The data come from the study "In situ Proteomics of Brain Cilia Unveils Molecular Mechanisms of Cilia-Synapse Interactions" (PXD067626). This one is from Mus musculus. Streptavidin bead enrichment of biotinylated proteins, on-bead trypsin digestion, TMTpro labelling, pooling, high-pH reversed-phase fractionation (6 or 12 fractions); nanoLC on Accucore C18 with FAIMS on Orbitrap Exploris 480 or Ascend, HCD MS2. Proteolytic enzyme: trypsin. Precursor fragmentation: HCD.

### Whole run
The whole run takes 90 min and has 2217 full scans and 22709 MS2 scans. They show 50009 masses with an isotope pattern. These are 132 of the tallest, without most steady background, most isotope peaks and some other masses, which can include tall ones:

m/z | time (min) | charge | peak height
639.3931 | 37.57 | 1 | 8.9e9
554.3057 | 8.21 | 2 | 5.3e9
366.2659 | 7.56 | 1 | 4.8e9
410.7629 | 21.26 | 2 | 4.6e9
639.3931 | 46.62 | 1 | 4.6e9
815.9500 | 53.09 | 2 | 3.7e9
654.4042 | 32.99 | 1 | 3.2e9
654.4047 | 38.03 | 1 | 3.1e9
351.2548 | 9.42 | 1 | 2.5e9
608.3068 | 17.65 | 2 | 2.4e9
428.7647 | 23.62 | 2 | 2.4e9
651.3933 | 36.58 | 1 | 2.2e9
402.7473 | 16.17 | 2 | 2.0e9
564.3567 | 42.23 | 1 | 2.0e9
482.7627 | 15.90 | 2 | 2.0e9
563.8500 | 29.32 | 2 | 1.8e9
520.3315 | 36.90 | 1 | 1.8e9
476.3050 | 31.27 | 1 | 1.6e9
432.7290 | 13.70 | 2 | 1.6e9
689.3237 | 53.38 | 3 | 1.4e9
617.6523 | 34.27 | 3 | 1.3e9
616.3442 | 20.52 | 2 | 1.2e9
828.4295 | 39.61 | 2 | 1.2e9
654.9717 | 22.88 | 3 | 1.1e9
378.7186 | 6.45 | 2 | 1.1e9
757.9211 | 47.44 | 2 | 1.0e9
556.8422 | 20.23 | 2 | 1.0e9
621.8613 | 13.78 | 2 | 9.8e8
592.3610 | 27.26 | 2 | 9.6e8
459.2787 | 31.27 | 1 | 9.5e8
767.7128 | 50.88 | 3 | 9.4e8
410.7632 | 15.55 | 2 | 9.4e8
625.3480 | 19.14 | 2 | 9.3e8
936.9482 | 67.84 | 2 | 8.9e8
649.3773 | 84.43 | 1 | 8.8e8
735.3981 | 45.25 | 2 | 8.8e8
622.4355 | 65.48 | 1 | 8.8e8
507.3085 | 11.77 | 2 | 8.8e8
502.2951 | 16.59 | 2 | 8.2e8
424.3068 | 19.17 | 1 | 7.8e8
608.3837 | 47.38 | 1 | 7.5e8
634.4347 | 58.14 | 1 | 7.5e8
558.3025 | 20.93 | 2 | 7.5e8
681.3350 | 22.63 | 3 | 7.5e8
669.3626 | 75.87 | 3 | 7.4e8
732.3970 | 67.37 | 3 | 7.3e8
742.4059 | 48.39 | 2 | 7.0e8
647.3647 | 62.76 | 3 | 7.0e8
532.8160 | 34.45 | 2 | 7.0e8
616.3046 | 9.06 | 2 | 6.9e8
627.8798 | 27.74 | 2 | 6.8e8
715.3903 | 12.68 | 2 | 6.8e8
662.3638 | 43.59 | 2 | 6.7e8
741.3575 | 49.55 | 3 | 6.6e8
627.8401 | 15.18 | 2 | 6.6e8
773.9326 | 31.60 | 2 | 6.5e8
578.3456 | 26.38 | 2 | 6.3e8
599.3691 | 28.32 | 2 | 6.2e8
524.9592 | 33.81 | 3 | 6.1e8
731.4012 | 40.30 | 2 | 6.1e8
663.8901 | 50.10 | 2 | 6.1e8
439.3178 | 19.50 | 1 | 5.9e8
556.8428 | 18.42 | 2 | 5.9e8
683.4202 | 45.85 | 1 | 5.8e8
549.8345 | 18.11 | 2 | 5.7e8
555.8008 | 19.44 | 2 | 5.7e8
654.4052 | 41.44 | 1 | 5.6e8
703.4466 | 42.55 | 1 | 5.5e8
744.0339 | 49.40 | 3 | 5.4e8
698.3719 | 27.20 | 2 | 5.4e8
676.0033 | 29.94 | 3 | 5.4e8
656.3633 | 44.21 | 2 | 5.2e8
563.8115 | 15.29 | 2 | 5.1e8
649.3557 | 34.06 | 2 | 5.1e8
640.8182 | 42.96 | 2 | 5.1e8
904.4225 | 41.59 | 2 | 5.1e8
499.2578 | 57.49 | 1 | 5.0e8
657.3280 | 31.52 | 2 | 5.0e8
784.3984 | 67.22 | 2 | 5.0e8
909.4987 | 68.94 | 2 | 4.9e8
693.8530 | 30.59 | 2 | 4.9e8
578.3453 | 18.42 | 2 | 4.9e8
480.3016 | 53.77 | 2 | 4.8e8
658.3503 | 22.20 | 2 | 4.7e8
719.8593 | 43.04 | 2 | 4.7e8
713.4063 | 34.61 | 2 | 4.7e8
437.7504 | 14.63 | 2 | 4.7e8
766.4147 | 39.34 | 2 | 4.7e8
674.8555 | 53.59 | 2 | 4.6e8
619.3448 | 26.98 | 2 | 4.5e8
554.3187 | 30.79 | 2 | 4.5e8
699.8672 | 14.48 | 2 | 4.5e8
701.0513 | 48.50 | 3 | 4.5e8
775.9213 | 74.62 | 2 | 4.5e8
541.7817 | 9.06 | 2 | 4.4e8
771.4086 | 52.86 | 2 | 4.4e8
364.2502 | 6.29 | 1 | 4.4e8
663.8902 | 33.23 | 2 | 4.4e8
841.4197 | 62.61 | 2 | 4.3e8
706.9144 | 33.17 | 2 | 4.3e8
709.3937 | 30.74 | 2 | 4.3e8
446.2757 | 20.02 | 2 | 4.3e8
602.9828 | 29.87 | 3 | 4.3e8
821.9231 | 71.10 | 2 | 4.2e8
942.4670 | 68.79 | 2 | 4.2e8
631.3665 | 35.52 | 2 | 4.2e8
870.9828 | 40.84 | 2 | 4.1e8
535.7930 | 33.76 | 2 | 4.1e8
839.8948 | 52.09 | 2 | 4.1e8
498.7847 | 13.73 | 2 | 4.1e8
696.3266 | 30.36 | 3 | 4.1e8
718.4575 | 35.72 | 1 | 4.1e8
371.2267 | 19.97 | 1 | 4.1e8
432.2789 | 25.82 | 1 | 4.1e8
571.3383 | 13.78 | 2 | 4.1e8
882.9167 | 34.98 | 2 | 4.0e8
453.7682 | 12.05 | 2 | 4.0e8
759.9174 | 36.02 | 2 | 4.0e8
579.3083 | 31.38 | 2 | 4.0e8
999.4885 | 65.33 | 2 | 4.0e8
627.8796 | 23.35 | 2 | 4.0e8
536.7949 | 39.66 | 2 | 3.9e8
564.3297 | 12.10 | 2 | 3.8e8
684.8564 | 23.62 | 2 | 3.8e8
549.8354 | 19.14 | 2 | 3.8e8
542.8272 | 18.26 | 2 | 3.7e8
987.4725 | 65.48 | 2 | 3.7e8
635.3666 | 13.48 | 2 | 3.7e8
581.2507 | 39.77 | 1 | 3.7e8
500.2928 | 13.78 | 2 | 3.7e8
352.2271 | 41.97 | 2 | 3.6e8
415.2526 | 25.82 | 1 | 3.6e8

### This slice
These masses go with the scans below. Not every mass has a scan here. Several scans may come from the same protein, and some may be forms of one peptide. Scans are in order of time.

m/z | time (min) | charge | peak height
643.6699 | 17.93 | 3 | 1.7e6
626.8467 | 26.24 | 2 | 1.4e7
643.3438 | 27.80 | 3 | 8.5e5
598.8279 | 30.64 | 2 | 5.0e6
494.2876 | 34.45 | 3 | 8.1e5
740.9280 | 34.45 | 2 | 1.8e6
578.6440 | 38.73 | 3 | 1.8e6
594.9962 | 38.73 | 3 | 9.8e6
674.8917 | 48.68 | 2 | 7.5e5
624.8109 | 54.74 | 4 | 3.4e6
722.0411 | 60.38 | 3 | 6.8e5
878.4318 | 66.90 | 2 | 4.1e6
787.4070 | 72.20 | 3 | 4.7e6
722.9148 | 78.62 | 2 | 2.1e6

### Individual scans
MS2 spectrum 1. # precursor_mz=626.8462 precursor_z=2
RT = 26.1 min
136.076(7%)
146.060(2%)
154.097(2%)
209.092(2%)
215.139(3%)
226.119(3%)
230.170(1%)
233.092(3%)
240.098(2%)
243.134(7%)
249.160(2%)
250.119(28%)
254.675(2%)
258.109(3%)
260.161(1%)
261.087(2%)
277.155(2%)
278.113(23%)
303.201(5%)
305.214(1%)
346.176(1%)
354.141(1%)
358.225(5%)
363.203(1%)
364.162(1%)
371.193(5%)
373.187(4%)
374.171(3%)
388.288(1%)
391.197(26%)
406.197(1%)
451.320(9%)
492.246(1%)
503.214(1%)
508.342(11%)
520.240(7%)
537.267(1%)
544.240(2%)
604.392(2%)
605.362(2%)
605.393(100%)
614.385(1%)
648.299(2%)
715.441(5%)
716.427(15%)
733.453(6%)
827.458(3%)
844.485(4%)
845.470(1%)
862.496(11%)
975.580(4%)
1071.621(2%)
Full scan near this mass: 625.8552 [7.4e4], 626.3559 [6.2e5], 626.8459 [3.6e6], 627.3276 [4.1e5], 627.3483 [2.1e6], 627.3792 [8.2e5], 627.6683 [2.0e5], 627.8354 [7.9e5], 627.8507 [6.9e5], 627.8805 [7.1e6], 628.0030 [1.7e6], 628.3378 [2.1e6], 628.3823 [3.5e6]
Matched peaks: 136.076 (immonium Y), 215.139 (internal LE-CO), 226.119 (internal QP), 240.098 (internal EQ-H2O), 243.134 (internal LE), 249.160 (internal YL-CO), 250.119 (a2), 258.109 (internal EQ), 261.087 (b2-NH3), 277.155 (internal YL), 278.113 (b2), 305.214 (tag ion), 363.203 (a3), 371.193 (internal LEQ), 373.187 (b3-H2O), 374.171 (b3-NH3), 391.197 (b3), 406.197 (internal YLE), 451.320 (y1), 492.246 (a4), 503.214 (b4-NH3), 508.342 (y2), 520.240 (b4), 605.393 (y3), 648.299 (b5), 715.441 (y4-H2O), 716.427 (y4-NH3), 733.453 (y4), 844.485 (y5-H2O), 845.470 (y5-NH3), 862.496 (y5), 975.580 (y6)
Call: NYLEQPGK(+304.21) - 0.99
From: Sarcoplasmic/endoplasmic reticulum calcium ATPase 2 (Atp2a2, O55143)

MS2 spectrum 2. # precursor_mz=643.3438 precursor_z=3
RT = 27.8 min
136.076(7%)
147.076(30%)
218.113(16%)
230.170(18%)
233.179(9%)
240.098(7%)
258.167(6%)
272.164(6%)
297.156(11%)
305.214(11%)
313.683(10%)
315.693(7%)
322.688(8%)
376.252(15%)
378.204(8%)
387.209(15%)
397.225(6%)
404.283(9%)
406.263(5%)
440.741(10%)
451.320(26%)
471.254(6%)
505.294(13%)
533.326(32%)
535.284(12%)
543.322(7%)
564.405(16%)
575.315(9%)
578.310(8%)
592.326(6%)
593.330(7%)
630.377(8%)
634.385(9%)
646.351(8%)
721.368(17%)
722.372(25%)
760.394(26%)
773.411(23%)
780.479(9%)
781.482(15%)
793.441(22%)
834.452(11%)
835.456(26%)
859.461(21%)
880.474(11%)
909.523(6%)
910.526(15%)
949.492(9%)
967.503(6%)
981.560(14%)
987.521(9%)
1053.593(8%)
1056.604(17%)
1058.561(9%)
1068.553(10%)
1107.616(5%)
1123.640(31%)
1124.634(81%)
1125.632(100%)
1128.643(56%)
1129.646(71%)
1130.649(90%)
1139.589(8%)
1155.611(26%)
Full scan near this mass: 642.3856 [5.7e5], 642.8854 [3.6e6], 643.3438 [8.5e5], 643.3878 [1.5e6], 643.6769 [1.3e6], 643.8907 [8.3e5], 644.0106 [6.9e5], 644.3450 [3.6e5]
Matched peaks: 272.164 (b2^2+), 305.214 (tag ion), 313.683 (b3-H2O^2+), 322.688 (b3^2+), 378.204 (b4-H2O^2+), 387.209 (b4^2+), 406.263 (b1), 471.254 (b6^2+), 535.284 (b7^2+), 543.322 (b2), 575.315 (y5), 578.310 (y11^2+), 646.351 (y6), 760.394 (y7), 773.411 (b4), 859.461 (y8), 987.521 (y9), 1058.561 (y10), 1155.611 (y11)
Call: (+304.21)-THTEPAQVNASLAER - 0.99
From: Synaptojanin-2 (Synj2, Q9D2G5)

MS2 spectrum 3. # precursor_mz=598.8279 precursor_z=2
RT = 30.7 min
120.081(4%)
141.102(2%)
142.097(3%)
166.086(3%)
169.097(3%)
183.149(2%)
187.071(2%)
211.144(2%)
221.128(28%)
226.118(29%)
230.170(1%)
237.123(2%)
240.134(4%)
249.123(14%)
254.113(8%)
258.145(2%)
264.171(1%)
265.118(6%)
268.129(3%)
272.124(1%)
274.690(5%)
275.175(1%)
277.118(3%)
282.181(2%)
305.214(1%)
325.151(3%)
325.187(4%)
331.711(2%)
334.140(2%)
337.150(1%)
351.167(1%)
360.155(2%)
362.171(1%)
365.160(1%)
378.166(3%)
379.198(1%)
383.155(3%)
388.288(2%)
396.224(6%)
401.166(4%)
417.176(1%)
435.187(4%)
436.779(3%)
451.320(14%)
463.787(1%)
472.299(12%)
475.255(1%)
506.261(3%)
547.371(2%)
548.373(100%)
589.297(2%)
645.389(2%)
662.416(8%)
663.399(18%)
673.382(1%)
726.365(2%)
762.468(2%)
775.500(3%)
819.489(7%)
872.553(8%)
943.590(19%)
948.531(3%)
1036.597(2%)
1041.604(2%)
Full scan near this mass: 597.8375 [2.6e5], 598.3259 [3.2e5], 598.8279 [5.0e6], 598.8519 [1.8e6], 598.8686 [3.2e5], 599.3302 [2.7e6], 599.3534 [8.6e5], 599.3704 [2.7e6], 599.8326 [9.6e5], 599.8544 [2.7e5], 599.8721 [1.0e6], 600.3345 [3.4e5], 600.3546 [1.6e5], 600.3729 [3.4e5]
Matched peaks: 120.081 (immonium F), 187.071 (internal EG), 221.128 (a2), 249.123 (b2), 272.124 (internal GVD), 277.118 (internal FE), 305.214 (tag ion), 334.140 (internal FEG), 360.155 (b3-H2O), 378.166 (b3), 401.166 (internal EGVD), 417.176 (b4-H2O), 435.187 (b4), 451.320 (y1), 548.373 (y2), 645.389 (y3-H2O), 663.399 (y3), 762.468 (y4), 819.489 (y5), 948.531 (y6)
Call: TFEGVDPK(+304.21) - 0.99
From: Rab GDP dissociation inhibitor beta (Gdi2, Q61598)

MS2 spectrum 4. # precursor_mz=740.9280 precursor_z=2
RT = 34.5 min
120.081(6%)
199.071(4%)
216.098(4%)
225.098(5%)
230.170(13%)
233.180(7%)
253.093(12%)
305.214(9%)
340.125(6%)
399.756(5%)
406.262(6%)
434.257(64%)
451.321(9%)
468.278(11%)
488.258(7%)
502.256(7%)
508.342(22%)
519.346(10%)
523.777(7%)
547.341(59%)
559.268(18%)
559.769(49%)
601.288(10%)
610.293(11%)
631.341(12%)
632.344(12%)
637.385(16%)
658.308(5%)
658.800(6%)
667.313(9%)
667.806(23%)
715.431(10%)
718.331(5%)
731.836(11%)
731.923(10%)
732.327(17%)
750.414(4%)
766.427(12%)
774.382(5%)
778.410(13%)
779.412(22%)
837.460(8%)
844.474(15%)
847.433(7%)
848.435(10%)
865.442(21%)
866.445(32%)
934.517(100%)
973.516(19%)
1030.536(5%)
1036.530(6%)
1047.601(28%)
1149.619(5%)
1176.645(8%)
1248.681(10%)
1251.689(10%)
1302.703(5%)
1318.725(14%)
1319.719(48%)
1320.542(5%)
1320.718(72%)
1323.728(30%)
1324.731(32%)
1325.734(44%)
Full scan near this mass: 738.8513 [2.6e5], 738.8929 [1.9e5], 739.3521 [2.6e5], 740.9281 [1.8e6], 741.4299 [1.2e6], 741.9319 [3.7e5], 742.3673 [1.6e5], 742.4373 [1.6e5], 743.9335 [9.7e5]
Matched peaks: 305.214 (tag ion), 406.262 (a1), 434.257 (b1), 451.321 (y1), 508.342 (y2), 519.346 (a2), 547.341 (b2), 637.385 (y3), 715.431 (b4), 731.923 (p-H2O^2+), 766.427 (y4), 837.460 (y5), 844.474 (b5), 934.517 (y6), 973.516 (b6), 1030.536 (b7), 1047.601 (y7)
Call: (+304.21)-ELPAEEGK(+304.21) - 0.99
From: Sarcoplasmic/endoplasmic reticulum calcium ATPase 2 (Atp2a2, O55143) (or a close relative)

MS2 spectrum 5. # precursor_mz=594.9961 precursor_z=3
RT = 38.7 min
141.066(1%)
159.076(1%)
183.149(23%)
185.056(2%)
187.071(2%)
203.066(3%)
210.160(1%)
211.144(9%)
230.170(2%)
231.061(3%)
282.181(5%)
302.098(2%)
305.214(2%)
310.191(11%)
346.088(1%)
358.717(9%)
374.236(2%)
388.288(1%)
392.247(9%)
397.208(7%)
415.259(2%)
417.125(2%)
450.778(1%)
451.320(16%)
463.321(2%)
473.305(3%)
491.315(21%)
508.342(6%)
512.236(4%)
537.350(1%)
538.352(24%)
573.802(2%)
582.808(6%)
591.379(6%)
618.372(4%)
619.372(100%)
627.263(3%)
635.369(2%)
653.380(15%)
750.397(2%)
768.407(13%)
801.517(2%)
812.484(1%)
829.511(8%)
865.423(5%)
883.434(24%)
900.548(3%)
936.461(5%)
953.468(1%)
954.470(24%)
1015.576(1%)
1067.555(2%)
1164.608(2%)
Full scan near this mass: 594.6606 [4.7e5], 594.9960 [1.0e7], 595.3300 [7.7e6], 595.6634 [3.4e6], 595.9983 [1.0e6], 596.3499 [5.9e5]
Matched peaks: 159.076 (internal AD-CO), 183.149 (internal PL-CO), 185.056 (internal DS-H2O), 187.071 (internal AD), 203.066 (internal DS), 211.144 (internal PL), 231.061 (internal DD), 282.181 (internal PLA), 302.098 (internal ADD), 305.214 (tag ion), 346.088 (internal DDD), 392.247 (b1), 397.208 (internal PLAD), 417.125 (internal ADDD), 451.320 (y1), 463.321 (a2), 473.305 (b2-H2O), 491.315 (b2), 512.236 (internal PLADD), 538.352 (y2), 573.802 (y8-H2O^2+), 582.808 (y8^2+), 591.379 (a3), 619.372 (b3), 627.263 (internal PLADDD), 635.369 (y3-H2O), 653.380 (y3), 750.397 (y4-H2O), 768.407 (y4), 801.517 (a5), 812.484 (b5-NH3), 829.511 (b5), 865.423 (y5-H2O), 883.434 (y5), 900.548 (b6), 936.461 (y6-H2O), 954.470 (y6), 1015.576 (b7), 1067.555 (y7), 1164.608 (y8)
Call: (+304.21)-SVQPLADDDSK(+304.21) - 0.99
From: Dual specificity calcium/calmodulin-dependent 3',5'-cyclic nucleotide phosphodiesterase 1B (Pde1b, Q01065)

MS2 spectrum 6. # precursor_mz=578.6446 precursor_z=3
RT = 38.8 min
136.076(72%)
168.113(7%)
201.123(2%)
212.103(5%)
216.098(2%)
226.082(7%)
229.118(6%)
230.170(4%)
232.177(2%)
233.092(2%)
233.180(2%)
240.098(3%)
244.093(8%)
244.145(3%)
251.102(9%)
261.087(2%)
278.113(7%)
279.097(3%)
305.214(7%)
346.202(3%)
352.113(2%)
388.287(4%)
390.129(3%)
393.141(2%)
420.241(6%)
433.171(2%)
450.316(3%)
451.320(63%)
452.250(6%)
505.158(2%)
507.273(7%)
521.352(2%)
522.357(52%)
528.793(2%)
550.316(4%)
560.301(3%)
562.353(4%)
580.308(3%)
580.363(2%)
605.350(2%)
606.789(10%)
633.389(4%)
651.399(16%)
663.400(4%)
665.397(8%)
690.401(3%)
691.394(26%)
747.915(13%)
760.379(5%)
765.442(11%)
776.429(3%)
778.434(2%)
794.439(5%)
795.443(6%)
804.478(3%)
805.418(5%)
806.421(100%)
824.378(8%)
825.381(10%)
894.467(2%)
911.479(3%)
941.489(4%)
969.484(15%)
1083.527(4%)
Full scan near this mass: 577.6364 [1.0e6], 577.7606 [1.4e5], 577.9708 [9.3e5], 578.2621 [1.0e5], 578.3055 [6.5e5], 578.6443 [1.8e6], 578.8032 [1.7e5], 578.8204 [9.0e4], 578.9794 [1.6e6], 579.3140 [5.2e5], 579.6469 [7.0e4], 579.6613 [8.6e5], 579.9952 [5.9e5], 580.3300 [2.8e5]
Matched peaks: 136.076 (immonium Y), 201.123 (internal LD-CO), 216.098 (internal NE-CO), 226.082 (internal NE-H2O), 229.118 (internal LD), 244.093 (internal NE), 251.102 (internal DY-CO), 278.113 (internal YN), 279.097 (internal DY), 305.214 (tag ion), 393.141 (internal DYN), 420.241 (b1), 451.320 (y1), 507.273 (b2), 522.357 (y2), 550.316 (a3), 560.301 (b3-H2O), 633.389 (y3-H2O), 651.399 (y3), 663.400 (a4), 691.394 (b4), 765.442 (y4), 806.421 (b5), 911.479 (y5-NH3), 941.489 (a6), 969.484 (b6), 1083.527 (b7)
Call: (+304.21)-DSALDYNEAK(+304.21) - 0.99
From: Sarcoplasmic/endoplasmic reticulum calcium ATPase 2 (Atp2a2, O55143) (or a close relative)

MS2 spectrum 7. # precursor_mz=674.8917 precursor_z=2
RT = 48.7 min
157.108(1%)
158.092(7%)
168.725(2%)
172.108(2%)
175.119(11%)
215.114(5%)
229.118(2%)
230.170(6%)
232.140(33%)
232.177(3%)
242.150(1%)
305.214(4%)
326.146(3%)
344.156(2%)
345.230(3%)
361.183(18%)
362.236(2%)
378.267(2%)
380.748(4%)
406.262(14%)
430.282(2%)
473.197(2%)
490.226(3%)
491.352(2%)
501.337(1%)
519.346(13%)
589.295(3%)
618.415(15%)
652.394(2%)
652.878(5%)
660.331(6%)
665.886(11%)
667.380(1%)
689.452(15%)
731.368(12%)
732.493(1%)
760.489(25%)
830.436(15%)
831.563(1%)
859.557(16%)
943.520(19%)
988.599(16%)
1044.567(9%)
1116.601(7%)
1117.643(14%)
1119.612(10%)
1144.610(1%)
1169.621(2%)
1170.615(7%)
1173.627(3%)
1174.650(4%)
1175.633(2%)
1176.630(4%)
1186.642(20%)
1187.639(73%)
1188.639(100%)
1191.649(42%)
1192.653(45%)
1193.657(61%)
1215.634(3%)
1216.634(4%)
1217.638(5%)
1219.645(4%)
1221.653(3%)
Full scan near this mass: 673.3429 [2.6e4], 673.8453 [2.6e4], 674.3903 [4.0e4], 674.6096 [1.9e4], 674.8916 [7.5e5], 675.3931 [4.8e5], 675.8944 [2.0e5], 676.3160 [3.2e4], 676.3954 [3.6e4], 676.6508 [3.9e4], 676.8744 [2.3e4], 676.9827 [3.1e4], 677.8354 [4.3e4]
Matched peaks: 157.108 (y1-H2O), 158.092 (y1-NH3), 175.119 (y1), 215.114 (y2-NH3), 232.140 (y2), 242.150 (internal VAA), 305.214 (tag ion), 344.156 (y3-NH3), 361.183 (y3), 378.267 (a1), 406.262 (b1), 473.197 (y4-NH3), 490.226 (y4), 491.352 (a2), 501.337 (b2-H2O), 519.346 (b2), 589.295 (y5), 618.415 (b3), 660.331 (y6), 665.886 (p-H2O^2+), 689.452 (b4), 731.368 (y7), 732.493 (a5), 760.489 (b5), 830.436 (y8), 831.563 (a6), 859.557 (b6), 943.520 (y9), 988.599 (b7), 1117.643 (b8)
Call: (+304.21)-TIVAAVEEGR - 0.99
From: Sarcoplasmic/endoplasmic reticulum calcium ATPase 2 (Atp2a2, O55143) (or a close relative)

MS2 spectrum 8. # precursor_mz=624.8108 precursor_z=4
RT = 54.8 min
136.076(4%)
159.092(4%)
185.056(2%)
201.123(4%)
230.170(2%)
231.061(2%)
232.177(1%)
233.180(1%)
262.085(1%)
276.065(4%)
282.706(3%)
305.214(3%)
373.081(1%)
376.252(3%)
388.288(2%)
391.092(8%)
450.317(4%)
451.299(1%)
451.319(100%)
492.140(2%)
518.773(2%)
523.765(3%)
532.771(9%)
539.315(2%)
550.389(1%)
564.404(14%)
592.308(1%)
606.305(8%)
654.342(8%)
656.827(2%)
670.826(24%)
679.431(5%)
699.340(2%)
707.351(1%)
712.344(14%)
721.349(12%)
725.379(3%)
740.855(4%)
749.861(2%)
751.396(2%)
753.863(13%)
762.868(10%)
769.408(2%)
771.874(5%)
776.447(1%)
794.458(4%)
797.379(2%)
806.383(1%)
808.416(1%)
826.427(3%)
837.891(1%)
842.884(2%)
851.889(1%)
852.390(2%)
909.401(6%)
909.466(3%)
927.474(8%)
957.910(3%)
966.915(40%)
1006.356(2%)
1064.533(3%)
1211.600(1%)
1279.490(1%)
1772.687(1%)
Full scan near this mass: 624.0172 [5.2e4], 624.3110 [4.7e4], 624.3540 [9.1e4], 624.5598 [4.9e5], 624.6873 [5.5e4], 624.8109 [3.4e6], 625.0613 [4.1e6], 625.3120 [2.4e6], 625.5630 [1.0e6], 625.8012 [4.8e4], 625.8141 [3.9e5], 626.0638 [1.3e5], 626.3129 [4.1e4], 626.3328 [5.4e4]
Matched peaks: 136.076 (immonium Y), 231.061 (internal DD), 262.085 (internal TC(+57.02)), 276.065 (internal C(+57.02)D), 282.706 (y2^2+), 305.214 (tag ion), 376.252 (b1), 391.092 (internal C(+57.02)DD), 451.319 (y1), 492.140 (internal TC(+57.02)DD), 523.765 (b7-H2O^2+), 532.771 (b7^2+), 539.315 (b2), 564.404 (y2), 606.305 (b8^2+), 654.342 (b3), 670.826 (b9^2+), 679.431 (y3), 712.344 (b10-H2O^2+), 721.349 (b10^2+), 725.379 (b4), 762.868 (b11-H2O^2+), 771.874 (b11^2+), 776.447 (y4-H2O), 794.458 (y4), 808.416 (b5-H2O), 826.427 (b5), 842.884 (b12-H2O^2+), 851.889 (b12^2+), 852.390 (b12^2+ M+1), 909.401 (b13^2+), 909.466 (b6-H2O), 927.474 (b6), 957.910 (b14-H2O^2+), 966.915 (b14^2+), 1064.533 (b7), 1211.600 (b8)
Call: (+304.21)-AYDATTHFETTC(+57.02)DDIK(+304.21) - 0.99
From: Rab GDP dissociation inhibitor beta (Gdi2, Q61598)

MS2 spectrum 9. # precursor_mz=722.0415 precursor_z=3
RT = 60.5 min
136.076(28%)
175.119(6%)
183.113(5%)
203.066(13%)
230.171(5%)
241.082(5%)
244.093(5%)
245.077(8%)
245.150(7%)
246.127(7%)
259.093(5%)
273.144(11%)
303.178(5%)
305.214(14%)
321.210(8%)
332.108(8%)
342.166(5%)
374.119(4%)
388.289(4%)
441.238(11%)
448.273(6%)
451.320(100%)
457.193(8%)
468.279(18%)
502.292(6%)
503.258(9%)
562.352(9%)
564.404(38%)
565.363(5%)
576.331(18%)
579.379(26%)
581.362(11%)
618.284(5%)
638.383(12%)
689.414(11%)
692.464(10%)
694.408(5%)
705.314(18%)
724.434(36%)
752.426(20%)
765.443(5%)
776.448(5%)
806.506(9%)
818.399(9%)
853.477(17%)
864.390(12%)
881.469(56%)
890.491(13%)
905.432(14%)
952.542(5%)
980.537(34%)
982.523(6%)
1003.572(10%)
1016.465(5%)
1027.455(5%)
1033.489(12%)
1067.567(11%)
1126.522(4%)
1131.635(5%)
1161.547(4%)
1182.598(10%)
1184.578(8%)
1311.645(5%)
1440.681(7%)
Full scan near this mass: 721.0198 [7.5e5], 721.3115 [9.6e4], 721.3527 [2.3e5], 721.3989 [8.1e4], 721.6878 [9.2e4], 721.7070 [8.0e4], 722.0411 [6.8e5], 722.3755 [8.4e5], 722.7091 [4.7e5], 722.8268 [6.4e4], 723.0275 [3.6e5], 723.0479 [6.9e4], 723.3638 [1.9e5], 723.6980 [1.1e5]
Matched peaks: 136.076 (immonium Y), 203.066 (internal SD), 241.082 (internal EE-H2O), 244.093 (internal NE), 245.077 (internal DE), 259.093 (internal EE), 305.214 (tag ion), 332.108 (internal SDE), 374.119 (internal DEE), 451.320 (y1), 468.279 (b1), 564.404 (y2), 581.362 (b2), 638.383 (b3), 724.434 (y3), 752.426 (b4), 853.477 (y4), 881.469 (b5), 952.542 (a6), 980.537 (b6), 982.523 (y5), 1067.567 (b7), 1182.598 (b8), 1184.578 (y7), 1311.645 (b9), 1440.681 (b10)
Call: (+304.21)-YLGNEVSDEEC(+57.02)LK(+304.21) - 0.99
From: N-acylneuraminate cytidylyltransferase (Cmas, Q99KK2)

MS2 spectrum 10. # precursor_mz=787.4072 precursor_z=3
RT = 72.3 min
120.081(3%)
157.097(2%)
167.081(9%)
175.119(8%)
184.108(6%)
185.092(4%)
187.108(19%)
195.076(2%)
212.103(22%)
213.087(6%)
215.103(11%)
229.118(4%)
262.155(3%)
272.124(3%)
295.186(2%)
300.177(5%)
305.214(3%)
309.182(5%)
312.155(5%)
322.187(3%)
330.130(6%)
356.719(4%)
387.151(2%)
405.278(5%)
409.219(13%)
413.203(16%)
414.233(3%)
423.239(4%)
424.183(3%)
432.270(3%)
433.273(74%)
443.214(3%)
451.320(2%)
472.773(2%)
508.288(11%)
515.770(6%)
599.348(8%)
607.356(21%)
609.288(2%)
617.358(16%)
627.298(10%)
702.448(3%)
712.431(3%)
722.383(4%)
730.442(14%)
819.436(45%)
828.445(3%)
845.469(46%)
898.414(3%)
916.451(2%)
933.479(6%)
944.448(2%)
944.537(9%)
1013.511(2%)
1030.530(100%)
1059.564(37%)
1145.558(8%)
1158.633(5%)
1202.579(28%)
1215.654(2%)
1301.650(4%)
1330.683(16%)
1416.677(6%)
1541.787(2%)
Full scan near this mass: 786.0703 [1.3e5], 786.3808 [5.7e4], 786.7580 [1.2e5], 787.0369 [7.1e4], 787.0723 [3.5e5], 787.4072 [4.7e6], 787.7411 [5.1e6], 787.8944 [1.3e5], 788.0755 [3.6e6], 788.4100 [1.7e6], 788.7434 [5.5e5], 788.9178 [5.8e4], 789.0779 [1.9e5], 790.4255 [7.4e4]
Matched peaks: 120.081 (immonium F), 157.097 (internal VG), 167.081 (internal PS-H2O), 175.119 (y1), 184.108 (internal PN-CO), 185.092 (internal PS), 187.108 (internal VS), 212.103 (internal PN), 213.087 (internal DP), 215.103 (internal DV), 229.118 (internal LD), 272.124 (internal DVG), 305.214 (tag ion), 312.155 (internal PDV), 322.187 (y2), 330.130 (internal DVD), 387.151 (internal DVGD), 405.278 (a1), 409.219 (y3), 413.203 (internal PSLD), 424.183 (internal DPNP), 433.273 (b1), 443.214 (internal LDVD), 508.288 (y4), 515.770 (y9^2+), 599.348 (b3-H2O), 607.356 (y5), 617.358 (b3), 627.298 (internal PSLDVD), 702.448 (a4), 712.431 (b4-H2O), 722.383 (y6), 730.442 (b4), 819.436 (y7), 828.445 (b5-NH3), 845.469 (b5), 916.451 (y8-NH3), 933.479 (y8), 944.537 (b6), 1013.511 (y9-NH3), 1030.530 (y9), 1059.564 (b7), 1145.558 (y10), 1158.633 (b8), 1202.579 (y11), 1215.654 (b9), 1301.650 (y12), 1330.683 (b10), 1416.677 (y13), 1541.787 (b12)
Call: (+304.21)-QPSLDVDVGDPNPDVVSFR - 0.99
From: Dual specificity calcium/calmodulin-dependent 3',5'-cyclic nucleotide phosphodiesterase 1B (Pde1b, Q01065)

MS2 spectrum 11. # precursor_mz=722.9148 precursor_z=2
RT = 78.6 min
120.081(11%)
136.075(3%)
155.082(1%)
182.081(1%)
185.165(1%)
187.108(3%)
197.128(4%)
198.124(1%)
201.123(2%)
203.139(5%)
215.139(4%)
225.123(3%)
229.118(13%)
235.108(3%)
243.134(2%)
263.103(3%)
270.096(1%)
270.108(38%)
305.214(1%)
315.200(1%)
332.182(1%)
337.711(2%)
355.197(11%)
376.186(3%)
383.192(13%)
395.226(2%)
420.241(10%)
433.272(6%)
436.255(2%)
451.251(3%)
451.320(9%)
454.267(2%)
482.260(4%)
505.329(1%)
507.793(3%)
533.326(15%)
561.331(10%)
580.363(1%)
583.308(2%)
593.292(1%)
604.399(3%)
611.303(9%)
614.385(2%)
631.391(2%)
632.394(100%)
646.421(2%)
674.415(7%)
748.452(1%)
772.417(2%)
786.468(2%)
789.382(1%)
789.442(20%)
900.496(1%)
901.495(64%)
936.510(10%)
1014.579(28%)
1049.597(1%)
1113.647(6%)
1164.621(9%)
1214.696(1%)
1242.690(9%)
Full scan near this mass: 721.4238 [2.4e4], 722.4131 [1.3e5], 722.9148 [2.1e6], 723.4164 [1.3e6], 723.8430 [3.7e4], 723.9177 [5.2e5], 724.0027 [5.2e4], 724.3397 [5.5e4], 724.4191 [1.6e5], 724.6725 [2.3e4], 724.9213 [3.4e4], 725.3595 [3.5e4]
Matched peaks: 155.082 (internal PG), 197.128 (internal VP), 201.123 (internal DI-CO), 203.139 (y2), 215.139 (internal EI-CO), 225.123 (internal EI-H2O), 229.118 (internal DI), 243.134 (internal EI), 270.108 (internal PGD), 305.214 (tag ion), 332.182 (y3), 383.192 (internal PGDI), 420.241 (b1), 482.260 (internal PGDIV), 505.329 (a2), 533.326 (b2), 604.399 (a3), 611.303 (internal PGDIVE), 614.385 (b3-H2O), 632.394 (b3), 786.468 (b5), 901.495 (b6), 1014.579 (b7), 1113.647 (b8), 1214.696 (a9), 1242.690 (b9)
Call: (+304.21)-DIVPGDIVEIA - 0.99
From: Sarcoplasmic/endoplasmic reticulum calcium ATPase 2 (Atp2a2, O55143)

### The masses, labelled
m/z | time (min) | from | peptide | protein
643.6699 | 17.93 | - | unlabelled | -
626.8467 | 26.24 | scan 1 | NYLEQPGK(+304.21) | Atp2a2
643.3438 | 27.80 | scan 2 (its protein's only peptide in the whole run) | (+304.21)-THTEPAQVNASLAER | Synj2 (rests on one peptide)
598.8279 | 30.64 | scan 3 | TFEGVDPK(+304.21) | Gdi2
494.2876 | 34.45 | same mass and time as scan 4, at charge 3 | (+304.21)-ELPAEEGK(+304.21) | Atp2a2 (or a close relative)
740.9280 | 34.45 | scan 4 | (+304.21)-ELPAEEGK(+304.21) | Atp2a2 (or a close relative)
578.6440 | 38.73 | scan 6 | (+304.21)-DSALDYNEAK(+304.21) | Atp2a2 (or a close relative)
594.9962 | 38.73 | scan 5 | (+304.21)-SVQPLADDDSK(+304.21) | Pde1b
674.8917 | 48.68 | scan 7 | (+304.21)-TIVAAVEEGR | Atp2a2 (or a close relative)
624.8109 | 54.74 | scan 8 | (+304.21)-AYDATTHFETTC(+57.02)DDIK(+304.21) | Gdi2
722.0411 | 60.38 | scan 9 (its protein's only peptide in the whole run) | (+304.21)-YLGNEVSDEEC(+57.02)LK(+304.21) | Cmas (rests on one peptide)
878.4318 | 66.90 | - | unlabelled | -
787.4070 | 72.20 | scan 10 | (+304.21)-QPSLDVDVGDPNPDVVSFR | Pde1b
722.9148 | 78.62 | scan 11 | (+304.21)-DIVPGDIVEIA | Atp2a2

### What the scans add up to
- Scans 1, 4, 6, 7 and 11: 5 peptides of Sarcoplasmic/endoplasmic reticulum calcium ATPase 2 (Atp2a2, O55143). These scans cover residues 40-47, 144-154, 422-431, 741-750 and 989-996 of its 1044 residues. 3 of the peptides could also come from a close relative.
- Scans 3 and 8: 2 peptides of Rab GDP dissociation inhibitor beta (Gdi2, Q61598). These scans cover residues 157-164 and 403-418 of its 445 residues.
- Scans 5 and 10: 2 peptides of Dual specificity calcium/calmodulin-dependent 3',5'-cyclic nucleotide phosphodiesterase 1B (Pde1b, Q01065). These scans cover residues 442-452 and 463-481 of its 535 residues.